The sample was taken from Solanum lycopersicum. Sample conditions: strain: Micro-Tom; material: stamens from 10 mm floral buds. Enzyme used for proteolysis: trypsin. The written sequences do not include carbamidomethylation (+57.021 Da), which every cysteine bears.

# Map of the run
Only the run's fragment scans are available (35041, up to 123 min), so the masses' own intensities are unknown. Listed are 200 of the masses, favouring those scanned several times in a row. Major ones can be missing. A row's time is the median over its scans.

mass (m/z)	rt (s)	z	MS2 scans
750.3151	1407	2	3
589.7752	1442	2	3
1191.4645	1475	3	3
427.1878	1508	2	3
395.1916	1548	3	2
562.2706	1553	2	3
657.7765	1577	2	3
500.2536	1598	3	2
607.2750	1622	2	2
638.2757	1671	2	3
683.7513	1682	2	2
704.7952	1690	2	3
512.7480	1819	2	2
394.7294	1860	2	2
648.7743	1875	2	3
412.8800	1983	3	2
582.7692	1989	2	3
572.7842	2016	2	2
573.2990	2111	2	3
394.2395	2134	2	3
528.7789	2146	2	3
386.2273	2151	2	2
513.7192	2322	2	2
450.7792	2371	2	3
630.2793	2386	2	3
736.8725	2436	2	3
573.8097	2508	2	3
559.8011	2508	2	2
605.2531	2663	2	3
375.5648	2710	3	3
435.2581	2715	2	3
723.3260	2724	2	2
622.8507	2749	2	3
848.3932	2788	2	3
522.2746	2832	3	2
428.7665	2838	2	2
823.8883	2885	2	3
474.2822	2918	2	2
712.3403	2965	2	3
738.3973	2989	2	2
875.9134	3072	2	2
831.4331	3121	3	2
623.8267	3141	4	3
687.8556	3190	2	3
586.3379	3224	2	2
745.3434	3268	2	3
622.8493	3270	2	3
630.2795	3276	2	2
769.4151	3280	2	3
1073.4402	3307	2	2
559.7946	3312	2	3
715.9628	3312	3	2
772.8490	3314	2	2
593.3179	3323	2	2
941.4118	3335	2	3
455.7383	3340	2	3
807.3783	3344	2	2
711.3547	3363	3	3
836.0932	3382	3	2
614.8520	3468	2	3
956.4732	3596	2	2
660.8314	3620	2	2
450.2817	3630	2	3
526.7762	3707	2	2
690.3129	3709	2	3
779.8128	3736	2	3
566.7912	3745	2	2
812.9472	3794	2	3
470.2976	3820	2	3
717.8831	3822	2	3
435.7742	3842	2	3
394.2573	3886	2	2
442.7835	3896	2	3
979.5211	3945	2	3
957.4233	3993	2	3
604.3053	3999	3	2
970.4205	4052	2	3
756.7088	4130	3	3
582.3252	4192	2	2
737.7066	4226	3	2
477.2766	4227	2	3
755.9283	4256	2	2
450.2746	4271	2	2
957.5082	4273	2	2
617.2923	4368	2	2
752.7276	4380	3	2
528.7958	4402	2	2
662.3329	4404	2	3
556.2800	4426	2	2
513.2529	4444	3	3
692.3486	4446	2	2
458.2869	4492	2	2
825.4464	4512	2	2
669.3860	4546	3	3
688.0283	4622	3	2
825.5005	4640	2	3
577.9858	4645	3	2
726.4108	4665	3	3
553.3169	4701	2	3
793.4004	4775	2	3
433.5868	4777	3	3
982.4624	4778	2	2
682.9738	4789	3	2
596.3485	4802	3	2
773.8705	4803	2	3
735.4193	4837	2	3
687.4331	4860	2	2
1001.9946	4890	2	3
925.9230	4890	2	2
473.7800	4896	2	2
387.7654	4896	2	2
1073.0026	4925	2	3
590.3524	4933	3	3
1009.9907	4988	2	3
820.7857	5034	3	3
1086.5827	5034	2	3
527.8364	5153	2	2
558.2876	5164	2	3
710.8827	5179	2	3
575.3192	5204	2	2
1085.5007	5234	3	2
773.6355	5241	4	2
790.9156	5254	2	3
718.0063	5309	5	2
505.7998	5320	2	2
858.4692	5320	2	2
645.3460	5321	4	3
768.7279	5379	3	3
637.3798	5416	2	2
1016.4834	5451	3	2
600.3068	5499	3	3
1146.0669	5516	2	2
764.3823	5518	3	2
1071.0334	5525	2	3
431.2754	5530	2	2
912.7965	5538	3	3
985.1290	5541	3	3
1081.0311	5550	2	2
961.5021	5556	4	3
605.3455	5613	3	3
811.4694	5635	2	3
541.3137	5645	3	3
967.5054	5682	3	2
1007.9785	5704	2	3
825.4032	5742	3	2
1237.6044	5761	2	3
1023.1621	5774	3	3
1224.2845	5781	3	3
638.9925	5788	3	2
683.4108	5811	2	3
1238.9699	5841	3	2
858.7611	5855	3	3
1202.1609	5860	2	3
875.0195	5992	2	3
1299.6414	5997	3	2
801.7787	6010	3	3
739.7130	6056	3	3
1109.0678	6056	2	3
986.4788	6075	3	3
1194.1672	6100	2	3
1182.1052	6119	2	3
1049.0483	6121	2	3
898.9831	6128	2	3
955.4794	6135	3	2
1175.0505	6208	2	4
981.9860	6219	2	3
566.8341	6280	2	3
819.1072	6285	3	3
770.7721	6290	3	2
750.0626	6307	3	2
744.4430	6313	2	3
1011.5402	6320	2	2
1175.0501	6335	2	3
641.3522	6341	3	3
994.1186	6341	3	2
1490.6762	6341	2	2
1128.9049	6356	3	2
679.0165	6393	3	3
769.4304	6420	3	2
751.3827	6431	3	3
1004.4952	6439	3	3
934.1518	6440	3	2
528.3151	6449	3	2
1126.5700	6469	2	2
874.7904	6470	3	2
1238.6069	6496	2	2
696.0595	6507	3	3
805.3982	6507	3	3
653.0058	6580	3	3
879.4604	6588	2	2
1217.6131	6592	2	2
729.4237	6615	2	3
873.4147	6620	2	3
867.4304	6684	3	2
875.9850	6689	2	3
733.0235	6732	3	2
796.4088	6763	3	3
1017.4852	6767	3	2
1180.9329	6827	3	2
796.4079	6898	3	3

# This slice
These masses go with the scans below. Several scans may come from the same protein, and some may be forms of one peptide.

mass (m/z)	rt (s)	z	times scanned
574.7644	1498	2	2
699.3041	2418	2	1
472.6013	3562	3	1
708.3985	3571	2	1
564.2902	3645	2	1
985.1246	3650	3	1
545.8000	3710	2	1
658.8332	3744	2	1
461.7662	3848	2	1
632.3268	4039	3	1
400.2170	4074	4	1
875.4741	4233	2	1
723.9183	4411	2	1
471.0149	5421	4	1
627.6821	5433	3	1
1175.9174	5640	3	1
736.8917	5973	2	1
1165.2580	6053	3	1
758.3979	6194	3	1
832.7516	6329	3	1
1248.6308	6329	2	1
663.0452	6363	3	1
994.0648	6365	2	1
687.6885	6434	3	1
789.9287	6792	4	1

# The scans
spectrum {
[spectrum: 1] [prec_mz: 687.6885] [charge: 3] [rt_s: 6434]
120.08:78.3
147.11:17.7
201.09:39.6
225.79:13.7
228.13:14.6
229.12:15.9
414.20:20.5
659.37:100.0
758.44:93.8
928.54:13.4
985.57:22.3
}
What it could be:
* AELNPMAAMFGGIVGQEVVK, probability 0.90
Matched peaks:
immonium F 120.08
y1 147.11
b2 201.09
LN internal 228.13
EV internal 229.12
VGQE internal 414.20
y6 659.37
y7 758.44
y9 928.54
y10 985.57

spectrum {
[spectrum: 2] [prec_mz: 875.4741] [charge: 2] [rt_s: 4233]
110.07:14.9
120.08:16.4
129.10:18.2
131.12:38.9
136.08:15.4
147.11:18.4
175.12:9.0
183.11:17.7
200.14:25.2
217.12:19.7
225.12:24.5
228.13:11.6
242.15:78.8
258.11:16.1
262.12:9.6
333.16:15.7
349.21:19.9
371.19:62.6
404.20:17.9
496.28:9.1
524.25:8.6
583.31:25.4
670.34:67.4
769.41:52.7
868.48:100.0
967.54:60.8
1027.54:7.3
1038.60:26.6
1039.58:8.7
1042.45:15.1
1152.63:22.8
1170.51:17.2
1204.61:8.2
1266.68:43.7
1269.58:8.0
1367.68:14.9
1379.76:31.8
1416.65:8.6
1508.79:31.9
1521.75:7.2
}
What it could be:
* LQELNNAVVVSSFTTK, probability 0.99
Matched peaks:
immonium F 120.08
y1-H2O 129.10
y1 147.11
LN-CO internal 200.14
b2-NH3 225.12
LN internal 228.13
b2 242.15
QE internal 258.11
y3 349.21
b3 371.19
y4 496.28
y5 583.31
y6 670.34
y7 769.41
y8 868.48
y9 967.54
y11 1152.63
y12 1266.68
y13 1379.76
y14 1508.79

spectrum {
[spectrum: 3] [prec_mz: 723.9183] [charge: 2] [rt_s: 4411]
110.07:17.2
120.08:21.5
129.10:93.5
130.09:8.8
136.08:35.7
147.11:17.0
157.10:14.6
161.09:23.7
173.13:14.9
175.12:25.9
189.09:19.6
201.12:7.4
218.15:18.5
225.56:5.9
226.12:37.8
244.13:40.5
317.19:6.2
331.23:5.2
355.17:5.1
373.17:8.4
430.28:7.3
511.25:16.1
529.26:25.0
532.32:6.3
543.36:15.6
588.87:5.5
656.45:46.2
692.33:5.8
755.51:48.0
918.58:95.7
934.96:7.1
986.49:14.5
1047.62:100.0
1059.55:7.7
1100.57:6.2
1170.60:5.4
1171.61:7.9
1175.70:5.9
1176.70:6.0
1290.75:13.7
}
What it could be:
* GVDKEYVLLLAAR, probability 0.99
Matched peaks:
a2 129.10
immonium Y 136.08
b2 157.10
y1 175.12
a3 244.13
y3 317.19
DKE internal 373.17
y4 430.28
b5-H2O 511.25
b5 529.26
y5 543.36
y6 656.45
b6 692.33
y7 755.51
y8 918.58
y9 1047.62
y10 1175.70
y10 13C 1176.70
y11 1290.75

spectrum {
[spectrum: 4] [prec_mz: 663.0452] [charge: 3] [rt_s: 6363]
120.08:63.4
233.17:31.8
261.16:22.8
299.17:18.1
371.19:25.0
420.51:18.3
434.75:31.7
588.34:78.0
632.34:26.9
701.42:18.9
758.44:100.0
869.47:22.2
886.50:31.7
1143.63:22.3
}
What it could be:
* LFASNVLVSGIQGLGAEIAK, probability 0.90
Matched peaks:
immonium F 120.08
a2 233.17
b2 261.16
GIQ internal 299.17
LGAE internal 371.19
y9-H2O++ 434.75
y6 588.34
b6 632.34
y7 701.42
y8 758.44
y9-NH3 869.47
y9 886.50
y12 1143.63

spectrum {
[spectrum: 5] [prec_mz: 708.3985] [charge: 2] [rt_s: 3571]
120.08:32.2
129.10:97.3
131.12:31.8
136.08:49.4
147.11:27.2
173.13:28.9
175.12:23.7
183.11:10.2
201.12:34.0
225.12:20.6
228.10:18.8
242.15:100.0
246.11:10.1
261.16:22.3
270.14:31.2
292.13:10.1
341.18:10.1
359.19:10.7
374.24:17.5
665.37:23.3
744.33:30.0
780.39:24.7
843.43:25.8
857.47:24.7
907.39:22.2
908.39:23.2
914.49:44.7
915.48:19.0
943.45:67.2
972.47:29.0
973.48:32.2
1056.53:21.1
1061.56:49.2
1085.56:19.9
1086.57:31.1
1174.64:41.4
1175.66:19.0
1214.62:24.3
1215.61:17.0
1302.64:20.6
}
What it could be:
* LQIFGPNKLEEK, probability 0.90
Matched peaks:
immonium F 120.08
y1-H2O 129.10
y1 147.11
b2-NH3 225.12
b2 242.15
y7 857.47
y8 914.49
y9 1061.56
y10 1174.64
Apparently also in the isolation window: ISSALYDYQLNK, 2+, precursor 707.86. Ions: b2 201.12, y2 261.16, b4 359.19, y3 374.24, y7 943.45, y8 1056.53

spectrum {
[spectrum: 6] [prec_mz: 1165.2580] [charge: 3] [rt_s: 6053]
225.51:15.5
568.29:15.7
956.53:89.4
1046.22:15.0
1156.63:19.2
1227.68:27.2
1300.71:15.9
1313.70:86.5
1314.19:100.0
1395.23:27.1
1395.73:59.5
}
What it could be:
* LGMGTNMYPSASLLGQDKDSSIASLPVEELIEK, probability 0.60
Matched peaks:
y8 956.53
y10 1156.63
y11 1227.68
y25++ 1313.70
y26++ 1395.23
y26++ 13C 1395.73

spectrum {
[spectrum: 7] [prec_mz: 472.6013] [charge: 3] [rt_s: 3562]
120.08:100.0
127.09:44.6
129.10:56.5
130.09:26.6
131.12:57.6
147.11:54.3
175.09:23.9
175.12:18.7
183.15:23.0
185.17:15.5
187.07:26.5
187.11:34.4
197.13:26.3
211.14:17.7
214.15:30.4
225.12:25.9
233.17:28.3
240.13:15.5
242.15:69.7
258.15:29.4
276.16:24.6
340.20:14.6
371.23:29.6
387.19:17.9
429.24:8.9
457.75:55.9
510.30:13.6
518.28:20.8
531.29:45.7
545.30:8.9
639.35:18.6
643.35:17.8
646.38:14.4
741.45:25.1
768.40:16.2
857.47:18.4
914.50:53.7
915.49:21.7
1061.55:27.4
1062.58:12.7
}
The same neutral mass as scan 5, at another charge and at about the same time. Recurring here: scan 5's b2, y1, y7 and y8.
What it could be:
* LQIFGPNKLEEK, probability 0.99
Matched peaks:
immonium F 120.08
y1-H2O 129.10
y1-NH3 130.09
y1 147.11
a2 214.15
b2-NH3 225.12
b2 242.15
y2-H2O 258.15
y2 276.16
PNK internal 340.20
KLE internal 371.23
y3-H2O 387.19
y7++ 429.24
y8++ 457.75
y4 518.28
y9++ 531.29
b6-NH3 639.35
y11-NH3++ 643.35
y5 646.38
y7 857.47
y8 914.50

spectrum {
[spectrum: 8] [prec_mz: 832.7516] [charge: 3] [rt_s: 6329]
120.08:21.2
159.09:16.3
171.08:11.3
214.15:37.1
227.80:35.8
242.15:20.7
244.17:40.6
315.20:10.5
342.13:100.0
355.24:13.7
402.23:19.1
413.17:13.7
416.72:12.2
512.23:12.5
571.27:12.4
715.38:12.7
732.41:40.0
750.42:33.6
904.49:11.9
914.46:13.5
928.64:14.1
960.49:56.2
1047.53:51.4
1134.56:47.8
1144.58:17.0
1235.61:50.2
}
What it could be:
* QLIFTFPEDAVTSSGAPFWSAPK, probability 0.99
Matched peaks:
immonium F 120.08
immonium W 159.09
a2 214.15
b2 242.15
y2 244.17
y3 315.20
PED internal 342.13
b3 355.24
y4 402.23
PEDA internal 413.17
y7++ 416.72
b6-H2O 732.41
b6 750.42
y9 960.49
y10 1047.53
y11 1134.56
b10-H2O 1144.58
y12 1235.61

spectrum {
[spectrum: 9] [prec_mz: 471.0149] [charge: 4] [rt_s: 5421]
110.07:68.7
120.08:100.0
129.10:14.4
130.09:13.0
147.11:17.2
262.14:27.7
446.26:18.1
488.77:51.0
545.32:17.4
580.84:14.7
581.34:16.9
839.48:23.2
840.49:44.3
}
What it could be:
* FDRPPLLHLAFQALDK, probability 0.90
Matched peaks:
immonium H 110.07
immonium F 120.08
y1-H2O 129.10
y1-NH3 130.09
y1 147.11
y2 262.14
y4 446.26
b8++ 488.77
b9++ 545.32
b10++ 580.84
b10++ 13C 581.34
b7 839.48

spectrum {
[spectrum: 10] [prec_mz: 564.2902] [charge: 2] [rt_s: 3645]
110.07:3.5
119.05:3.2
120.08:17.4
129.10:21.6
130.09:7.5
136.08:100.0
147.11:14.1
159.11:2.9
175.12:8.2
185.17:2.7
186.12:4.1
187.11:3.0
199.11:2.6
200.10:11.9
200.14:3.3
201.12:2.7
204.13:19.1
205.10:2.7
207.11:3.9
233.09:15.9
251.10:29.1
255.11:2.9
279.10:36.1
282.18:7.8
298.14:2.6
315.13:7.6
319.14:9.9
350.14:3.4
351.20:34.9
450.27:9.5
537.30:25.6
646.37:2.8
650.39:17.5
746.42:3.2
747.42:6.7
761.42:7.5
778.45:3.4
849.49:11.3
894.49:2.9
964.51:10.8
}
What it could be:
* YDAQISVFGK, probability 0.99
Matched peaks:
immonium F 120.08
y1-H2O 129.10
y1-NH3 130.09
immonium Y 136.08
y1 147.11
y2-H2O 186.12
y2-NH3 187.11
AQ internal 200.10
IS internal 201.12
y2 204.13
FG internal 205.10
a2 251.10
b2 279.10
DAQ internal 315.13
b3 350.14
y3 351.20
y4 450.27
y5 537.30
y6 650.39
y7-NH3 761.42
y7 778.45
y8 849.49
y9 964.51

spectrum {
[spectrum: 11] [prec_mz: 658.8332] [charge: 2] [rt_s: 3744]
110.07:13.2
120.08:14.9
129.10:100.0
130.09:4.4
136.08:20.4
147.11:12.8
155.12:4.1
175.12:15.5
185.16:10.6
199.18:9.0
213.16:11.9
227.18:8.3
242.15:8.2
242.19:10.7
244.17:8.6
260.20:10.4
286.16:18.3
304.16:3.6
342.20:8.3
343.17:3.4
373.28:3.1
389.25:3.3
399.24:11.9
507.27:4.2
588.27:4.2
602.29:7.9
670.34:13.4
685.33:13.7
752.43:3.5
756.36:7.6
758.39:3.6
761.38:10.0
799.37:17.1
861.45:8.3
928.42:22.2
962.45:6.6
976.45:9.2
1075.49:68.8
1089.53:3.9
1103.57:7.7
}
What it could be:
* LKFEEYFANR, probability 0.99
Matched peaks:
immonium F 120.08
immonium Y 136.08
y1 175.12
b2 242.19
b3 389.25
y4 507.27
y9++ 602.29
y5 670.34
y6 799.37
y7 928.42
y8 1075.49

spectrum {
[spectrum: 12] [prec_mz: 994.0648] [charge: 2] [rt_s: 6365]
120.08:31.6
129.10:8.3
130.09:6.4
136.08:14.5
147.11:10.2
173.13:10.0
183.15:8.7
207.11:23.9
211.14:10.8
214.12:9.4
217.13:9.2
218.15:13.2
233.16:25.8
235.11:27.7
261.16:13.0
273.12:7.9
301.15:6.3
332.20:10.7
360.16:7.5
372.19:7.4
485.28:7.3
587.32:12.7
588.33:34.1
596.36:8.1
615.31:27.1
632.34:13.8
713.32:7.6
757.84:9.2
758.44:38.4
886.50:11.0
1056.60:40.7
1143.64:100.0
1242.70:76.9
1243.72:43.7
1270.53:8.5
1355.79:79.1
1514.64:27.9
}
Same neutral mass as scan 4, in a different charge state and at about the same time. Recurring here: that scan's b2, b6, y6, y8, y9 and y12.
What it could be:
* LFASNVLVSGIQGLGAEIAK, probability 0.99
Matched peaks:
immonium F 120.08
y1-H2O 129.10
y1-NH3 130.09
y1 147.11
NV internal 214.12
y2 218.15
a2 233.16
b2 261.16
ASN internal 273.12
SNV internal 301.15
b3 332.20
ASNV internal 372.19
y6 588.33
b6-NH3 615.31
b6 632.34
y8 758.44
y9 886.50
y11 1056.60
y12 1143.64
y13 1242.70
y14 1355.79

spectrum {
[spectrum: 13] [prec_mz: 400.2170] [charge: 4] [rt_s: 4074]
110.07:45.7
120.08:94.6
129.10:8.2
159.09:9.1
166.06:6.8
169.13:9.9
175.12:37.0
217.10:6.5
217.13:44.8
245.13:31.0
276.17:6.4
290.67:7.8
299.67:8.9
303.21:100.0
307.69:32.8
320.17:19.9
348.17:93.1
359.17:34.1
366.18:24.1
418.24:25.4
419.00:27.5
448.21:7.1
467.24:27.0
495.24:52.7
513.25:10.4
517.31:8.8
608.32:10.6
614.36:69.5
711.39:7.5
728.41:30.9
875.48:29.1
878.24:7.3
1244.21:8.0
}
What it could be:
* EVHFLPFNPVDKR, probability 0.99
Matched peaks:
immonium H 110.07
immonium F 120.08
y1 175.12
PF-CO internal 217.13
PF internal 245.13
y2 303.21
y5++ 307.69
b3-H2O 348.17
PFN internal 359.17
b3 366.18
y3 418.24
b4-H2O 495.24
b4 513.25
y4 517.31
b5-H2O 608.32
y5 614.36
y6 728.41
y7 875.48

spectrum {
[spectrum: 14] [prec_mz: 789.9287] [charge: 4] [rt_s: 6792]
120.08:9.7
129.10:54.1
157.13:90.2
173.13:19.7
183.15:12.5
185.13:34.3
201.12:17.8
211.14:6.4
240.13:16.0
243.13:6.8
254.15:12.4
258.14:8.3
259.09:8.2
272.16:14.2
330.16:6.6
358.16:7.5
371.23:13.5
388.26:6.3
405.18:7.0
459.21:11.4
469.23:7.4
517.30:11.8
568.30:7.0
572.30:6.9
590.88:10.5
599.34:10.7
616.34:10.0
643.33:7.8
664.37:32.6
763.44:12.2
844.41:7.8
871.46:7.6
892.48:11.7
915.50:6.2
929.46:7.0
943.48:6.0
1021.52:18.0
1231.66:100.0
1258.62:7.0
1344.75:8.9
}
What it could be:
* AISLEEIKNETVDLEKIPIEEVFEQLK, probability 0.90
Matched peaks:
immonium F 120.08
y1-H2O 129.10
a2 157.13
IS-CO internal 173.13
IP-CO internal 183.15
b2 185.13
IS internal 201.12
IP internal 211.14
EK-H2O internal 240.13
LE internal 243.13
b3-H2O 254.15
EK internal 258.14
EE internal 259.09
b3 272.16
SLE internal 330.16
DLE internal 358.16
y3-NH3 371.23
y3 388.26
FEQ internal 405.18
SLEE internal 459.21
PIEE internal 469.23
y4 517.30
PIEEV internal 568.30
y10++ 616.34
b6 643.33
y5 664.37
y6 763.44
y7 892.48
y15++ 915.50
y8 1021.52
y10 1231.66
y11 1344.75

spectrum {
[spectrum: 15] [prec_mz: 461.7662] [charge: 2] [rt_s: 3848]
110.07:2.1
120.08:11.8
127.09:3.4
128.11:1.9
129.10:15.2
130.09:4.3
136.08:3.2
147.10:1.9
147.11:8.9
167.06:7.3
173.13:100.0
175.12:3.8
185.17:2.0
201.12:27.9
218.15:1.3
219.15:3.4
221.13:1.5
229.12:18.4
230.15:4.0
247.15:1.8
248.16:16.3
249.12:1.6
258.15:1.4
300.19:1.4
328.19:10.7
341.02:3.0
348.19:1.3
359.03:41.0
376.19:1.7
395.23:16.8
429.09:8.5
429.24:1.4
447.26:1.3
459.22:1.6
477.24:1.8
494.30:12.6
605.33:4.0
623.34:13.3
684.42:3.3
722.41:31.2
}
What it could be:
* SLVEVFTK, probability 0.99
Matched peaks:
immonium F 120.08
y1-H2O 129.10
y1-NH3 130.09
y1 147.11
a2 173.13
b2 201.12
VF-CO internal 219.15
FT-CO internal 221.13
VE internal 229.12
y2-H2O 230.15
VF internal 247.15
y2 248.16
FT internal 249.12
b3 300.19
VEV internal 328.19
VFT internal 348.19
EVF internal 376.19
y3 395.23
b4 429.24
EVFT internal 477.24
y4 494.30
y5-H2O 605.33
y5 623.34
y6 722.41

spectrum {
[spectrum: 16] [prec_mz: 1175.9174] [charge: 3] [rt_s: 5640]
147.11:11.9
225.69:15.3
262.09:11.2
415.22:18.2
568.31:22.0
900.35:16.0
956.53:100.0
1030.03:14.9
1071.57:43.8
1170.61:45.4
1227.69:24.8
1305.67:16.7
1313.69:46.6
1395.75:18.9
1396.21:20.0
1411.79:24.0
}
What it could be:
* LGM(+15.99)GTNM(+15.99)YPSASLLGQDKDSSIASLPVEELIEK, probability 0.60
Matched peaks:
y1 147.11
NM(+15.99) internal 262.09
y8 956.53
y11 1227.69
y25++ 1313.69

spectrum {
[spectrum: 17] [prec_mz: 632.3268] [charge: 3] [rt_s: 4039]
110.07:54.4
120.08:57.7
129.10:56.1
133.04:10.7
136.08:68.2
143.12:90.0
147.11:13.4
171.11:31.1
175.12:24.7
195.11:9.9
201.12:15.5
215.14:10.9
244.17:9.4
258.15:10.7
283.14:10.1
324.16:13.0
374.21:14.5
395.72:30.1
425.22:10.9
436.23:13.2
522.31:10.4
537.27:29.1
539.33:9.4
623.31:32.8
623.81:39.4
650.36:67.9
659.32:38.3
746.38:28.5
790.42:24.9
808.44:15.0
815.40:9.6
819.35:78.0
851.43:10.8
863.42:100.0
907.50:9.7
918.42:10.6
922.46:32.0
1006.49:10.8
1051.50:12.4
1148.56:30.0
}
What it could be:
* TLHGLQPPEASNLFNEK, probability 0.99
Matched peaks:
immonium H 110.07
immonium F 120.08
y1-H2O 129.10
y1 147.11
b2 215.14
y2-H2O 258.15
PPE internal 324.16
b7++ 374.21
HGLQ internal 436.23
b5 522.31
y4 537.27
b12++ 623.31
b12++ 13C 623.81
b6 650.36
y6-H2O 746.38
y7 851.43
y8 922.46
y9 1051.50
y10 1148.56

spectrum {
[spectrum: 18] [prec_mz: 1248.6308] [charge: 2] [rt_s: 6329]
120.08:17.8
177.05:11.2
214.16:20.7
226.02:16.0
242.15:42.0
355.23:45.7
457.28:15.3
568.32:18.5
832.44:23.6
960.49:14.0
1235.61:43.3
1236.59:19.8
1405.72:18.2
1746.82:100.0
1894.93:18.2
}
The same neutral mass as scan 8, in a different charge state and at about the same time. Recurring here: scan 8's b2, b3, y9 and y12.
What it could be:
* QLIFTFPEDAVTSSGAPFWSAPK, probability 0.90
Matched peaks:
immonium F 120.08
a2 214.16
b2 242.15
b3 355.23
y7 832.44
y9 960.49
y12 1235.61
y14 1405.72
y17 1746.82

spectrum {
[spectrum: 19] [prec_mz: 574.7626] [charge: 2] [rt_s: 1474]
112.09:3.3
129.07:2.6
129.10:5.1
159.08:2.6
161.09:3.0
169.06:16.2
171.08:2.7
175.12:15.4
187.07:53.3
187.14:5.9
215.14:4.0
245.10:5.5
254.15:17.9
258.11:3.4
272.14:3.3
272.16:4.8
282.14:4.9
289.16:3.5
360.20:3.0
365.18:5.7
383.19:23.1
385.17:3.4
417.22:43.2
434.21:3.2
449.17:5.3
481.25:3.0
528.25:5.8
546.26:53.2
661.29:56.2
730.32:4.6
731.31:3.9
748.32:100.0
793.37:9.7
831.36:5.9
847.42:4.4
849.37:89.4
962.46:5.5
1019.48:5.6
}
What it could be:
* EGLTSDEGANR, probability 0.99
Matched peaks:
immonium R-NH3 112.09
GA internal 129.07
a2 159.08
b2-H2O 169.06
y1 175.12
b2 187.07
LT-CO internal 187.14
LT internal 215.14
EGA internal 258.11
y2-NH3 272.14
a3 272.16
b3-H2O 282.14
y2 289.16
y3 360.20
b4-H2O 383.19
y4 417.22
y5-H2O 528.25
y5 546.26
y6 661.29
y7 748.32
y8-H2O 831.36
y8 849.37
y9 962.46
y10 1019.48

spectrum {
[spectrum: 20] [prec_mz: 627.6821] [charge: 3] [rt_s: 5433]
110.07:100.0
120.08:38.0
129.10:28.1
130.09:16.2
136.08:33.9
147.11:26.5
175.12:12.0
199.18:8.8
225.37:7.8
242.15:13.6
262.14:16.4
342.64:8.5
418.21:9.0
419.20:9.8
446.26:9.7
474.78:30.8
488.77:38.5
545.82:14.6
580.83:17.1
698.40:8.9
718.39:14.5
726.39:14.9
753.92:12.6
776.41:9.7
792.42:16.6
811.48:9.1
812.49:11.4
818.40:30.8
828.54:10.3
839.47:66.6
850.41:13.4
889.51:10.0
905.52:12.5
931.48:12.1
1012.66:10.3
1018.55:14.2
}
Same neutral mass as scan 9, in a different charge state and at about the same time. Shared peaks include scan 9's b7, b8++, b10++, y1, y2 and y4.
What it could be:
* FDRPPLLHLAFQALDK, probability 0.99
Matched peaks:
immonium H 110.07
immonium F 120.08
y1-H2O 129.10
y1-NH3 130.09
y1 147.11
y2 262.14
AFQA internal 418.21
b3 419.20
y4 446.26
b8++ 488.77
b10++ 580.83
a6 698.40
b12++ 718.39
b6 726.39
b13++ 753.92
y7 792.42
a7 811.48
b7 839.47
y8 905.52

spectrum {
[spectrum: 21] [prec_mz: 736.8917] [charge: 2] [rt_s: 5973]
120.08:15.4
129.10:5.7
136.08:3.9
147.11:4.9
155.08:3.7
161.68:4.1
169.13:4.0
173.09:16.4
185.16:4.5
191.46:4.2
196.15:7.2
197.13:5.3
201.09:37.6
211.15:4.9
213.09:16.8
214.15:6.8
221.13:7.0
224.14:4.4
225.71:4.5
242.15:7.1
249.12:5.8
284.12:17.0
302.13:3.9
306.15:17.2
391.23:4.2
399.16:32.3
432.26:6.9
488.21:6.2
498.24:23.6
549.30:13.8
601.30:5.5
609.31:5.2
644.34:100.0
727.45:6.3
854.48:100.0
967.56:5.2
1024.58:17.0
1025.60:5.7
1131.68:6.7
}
What it could be:
* AETFGIPIPDWVK, probability 0.99
Matched peaks:
immonium F 120.08
y1-H2O 129.10
y1 147.11
a2 173.09
b2 201.09
IP internal 211.15
PD internal 213.09
TF-CO internal 221.13
TF internal 249.12
b3-H2O 284.12
b3 302.13
TFG internal 306.15
PDW internal 399.16
y3 432.26
b5-H2O 488.21
PDWV internal 498.24
b6-H2O 601.30
PIPDW internal 609.31
y5 644.34
y7 854.48
y8 967.56
y9 1024.58

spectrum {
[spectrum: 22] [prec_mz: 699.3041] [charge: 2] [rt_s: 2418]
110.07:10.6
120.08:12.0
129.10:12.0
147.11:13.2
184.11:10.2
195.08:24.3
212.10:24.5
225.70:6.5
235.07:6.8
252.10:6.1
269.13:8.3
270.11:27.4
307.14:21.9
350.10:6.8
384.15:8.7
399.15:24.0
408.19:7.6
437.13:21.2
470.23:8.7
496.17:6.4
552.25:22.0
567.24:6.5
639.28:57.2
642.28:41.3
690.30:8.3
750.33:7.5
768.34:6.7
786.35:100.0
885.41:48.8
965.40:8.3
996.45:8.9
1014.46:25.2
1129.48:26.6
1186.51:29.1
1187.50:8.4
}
What it could be:
* NPGDEVFSGSTCK, probability 0.99
Matched peaks:
immonium F 120.08
y1-H2O 129.10
y1 147.11
a2 184.11
b2-NH3 195.08
b2 212.10
b3-NH3 252.10
b3 269.13
PGD internal 270.11
y2 307.14
b4 384.15
PGDE internal 399.15
y3 408.19
b5-NH3 496.17
y5 552.25
y6 639.28
y12++ 642.28
precursor-H2O++ 690.30
y7-H2O 768.34
y7 786.35
y8 885.41
y9-H2O 996.45
y9 1014.46
y10 1129.48
y11 1186.51

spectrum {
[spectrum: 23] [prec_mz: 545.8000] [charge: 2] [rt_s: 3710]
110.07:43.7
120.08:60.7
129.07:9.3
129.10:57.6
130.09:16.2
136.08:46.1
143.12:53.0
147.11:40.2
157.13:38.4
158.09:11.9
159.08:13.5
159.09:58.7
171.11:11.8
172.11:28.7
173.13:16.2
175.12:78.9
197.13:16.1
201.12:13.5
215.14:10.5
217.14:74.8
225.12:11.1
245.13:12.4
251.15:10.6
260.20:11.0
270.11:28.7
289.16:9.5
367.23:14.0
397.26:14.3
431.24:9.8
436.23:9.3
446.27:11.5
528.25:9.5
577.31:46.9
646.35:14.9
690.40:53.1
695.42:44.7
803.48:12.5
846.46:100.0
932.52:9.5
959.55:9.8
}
What it could be:
* MISILTQER, probability 0.95
Matched peaks:
y1-NH3 158.09
y1 175.12
a2 217.14
b2 245.13
y5 646.35
y7 846.46
y8 959.55

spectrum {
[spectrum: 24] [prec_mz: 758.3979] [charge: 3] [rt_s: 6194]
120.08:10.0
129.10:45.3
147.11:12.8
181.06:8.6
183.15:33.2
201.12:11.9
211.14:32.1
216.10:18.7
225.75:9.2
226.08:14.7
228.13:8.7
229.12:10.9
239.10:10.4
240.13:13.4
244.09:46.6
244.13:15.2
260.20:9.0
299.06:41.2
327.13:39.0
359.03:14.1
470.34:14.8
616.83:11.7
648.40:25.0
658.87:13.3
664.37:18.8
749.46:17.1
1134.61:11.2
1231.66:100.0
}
What it could be:
* NETVDLEKIPIEEVFEQLK, probability 0.90
Matched peaks:
immonium F 120.08
y1-H2O 129.10
y1 147.11
IP-CO internal 183.15
TV internal 201.12
IP internal 211.14
a2 216.10
b2-H2O 226.08
DL internal 229.12
b2 244.09
y2 260.20
b3-H2O 327.13
y5 664.37
y9 1134.61
y10 1231.66

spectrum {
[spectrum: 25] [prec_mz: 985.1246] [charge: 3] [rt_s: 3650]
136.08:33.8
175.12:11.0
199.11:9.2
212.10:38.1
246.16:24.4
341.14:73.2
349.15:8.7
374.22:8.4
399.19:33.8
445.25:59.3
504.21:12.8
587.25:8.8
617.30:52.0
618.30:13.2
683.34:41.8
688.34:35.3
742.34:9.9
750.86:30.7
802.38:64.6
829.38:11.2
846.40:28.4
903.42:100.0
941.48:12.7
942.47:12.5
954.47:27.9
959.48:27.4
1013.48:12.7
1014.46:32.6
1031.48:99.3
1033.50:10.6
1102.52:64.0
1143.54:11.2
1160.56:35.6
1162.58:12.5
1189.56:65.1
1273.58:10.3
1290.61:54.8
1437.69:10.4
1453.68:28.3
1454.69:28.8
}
What it could be:
* TPAEVNAYLSNPNEYTSAQTNAGDAQAR, probability 0.99
Matched peaks:
immonium Y 136.08
y1 175.12
b2 199.11
NP internal 212.10
y2 246.16
PNE internal 341.14
NAY internal 349.15
y3 374.22
b4 399.19
y4 445.25
PNEY internal 504.21
y6 617.30
b7 683.34
y7 688.34
y8 802.38
b8-NH3 829.38
b8 846.40
y9 903.42
b9-H2O 941.48
b9-NH3 942.47
b9 959.48
y10-H2O 1013.48
y10-NH3 1014.46
y10 1031.48
y11 1102.52
b11-NH3 1143.54
b11 1160.56
y12 1189.56
y13-NH3 1273.58
y13 1290.61
y14 1453.68
y14 13C 1454.69

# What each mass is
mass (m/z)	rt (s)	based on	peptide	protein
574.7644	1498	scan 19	EGLTSDEGANR	LHA4
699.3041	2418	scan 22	NPGDEVFSGSTCK	LHA4
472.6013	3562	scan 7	LQIFGPNKLEEK	LHA4
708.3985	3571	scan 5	LQIFGPNKLEEK	LHA4
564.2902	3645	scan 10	YDAQISVFGK	E1 ubiquitin-activating enzyme (A0A3Q7GMH0)
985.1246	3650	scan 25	TPAEVNAYLSNPNEYTSAQTNAGDAQAR	E1 ubiquitin-activating enzyme (A0A3Q7GMH0)
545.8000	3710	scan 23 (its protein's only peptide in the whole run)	MISILTQER	Uncharacterized protein (A0A3Q7JPM7) (rests on one peptide)
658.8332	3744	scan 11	LKFEEYFANR	E1 ubiquitin-activating enzyme (A0A3Q7GMH0)
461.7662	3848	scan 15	SLVEVFTK	LHA4
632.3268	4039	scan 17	TLHGLQPPEASNLFNEK	LHA4
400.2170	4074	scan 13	EVHFLPFNPVDKR	LHA4
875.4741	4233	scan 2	LQELNNAVVVSSFTTK	E1 ubiquitin-activating enzyme (A0A3Q7GMH0)
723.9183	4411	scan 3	GVDKEYVLLLAAR	LHA4
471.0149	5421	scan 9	FDRPPLLHLAFQALDK	E1 ubiquitin-activating enzyme (A0A3Q7GMH0)
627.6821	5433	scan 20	FDRPPLLHLAFQALDK	E1 ubiquitin-activating enzyme (A0A3Q7GMH0)
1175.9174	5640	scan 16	LGM(+15.99)GTNM(+15.99)YPSASLLGQDKDSSIASLPVEELIEK (uncertain)	LHA4, if the peptide is right
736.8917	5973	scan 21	AETFGIPIPDWVK	E1 ubiquitin-activating enzyme (A0A3Q7GMH0)
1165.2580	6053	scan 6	LGMGTNMYPSASLLGQDKDSSIASLPVEELIEK (uncertain)	LHA4, if the peptide is right
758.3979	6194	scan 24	NETVDLEKIPIEEVFEQLK	LHA4
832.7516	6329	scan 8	QLIFTFPEDAVTSSGAPFWSAPK	E1 ubiquitin-activating enzyme (A0A3Q7GMH0)
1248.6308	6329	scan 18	QLIFTFPEDAVTSSGAPFWSAPK	E1 ubiquitin-activating enzyme (A0A3Q7GMH0)
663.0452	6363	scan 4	LFASNVLVSGIQGLGAEIAK	E1 ubiquitin-activating enzyme (A0A3Q7GMH0)
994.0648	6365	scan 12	LFASNVLVSGIQGLGAEIAK	E1 ubiquitin-activating enzyme (A0A3Q7GMH0)
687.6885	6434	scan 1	AELNPMAAMFGGIVGQEVVK	E1 ubiquitin-activating enzyme (A0A3Q7GMH0)
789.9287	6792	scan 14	AISLEEIKNETVDLEKIPIEEVFEQLK	LHA4

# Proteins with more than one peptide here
- Scans 1, 2, 4, 8, 9, 10, 11, 12, 18, 20, 21 and 25: 9 peptides of E1 ubiquitin-activating enzyme (LOC101245462, A0A3Q7GMH0). These scans cover residues 103-122, 168-183, 360-375, 428-447, 485-494, 693-720, 747-756, 759-781 and 808-820 of its 1091 residues.
- Scans 3, 5, 7, 13, 14, 15, 17, 19, 22 and 24: 9 peptides of Plasma membrane ATPase (LHA4, Q96578). These scans cover residues 4-30, 34-56, 194-206, 347-367, 397-409 and 884-900 of its 952 residues. Scans 6 and 16 may belong here too.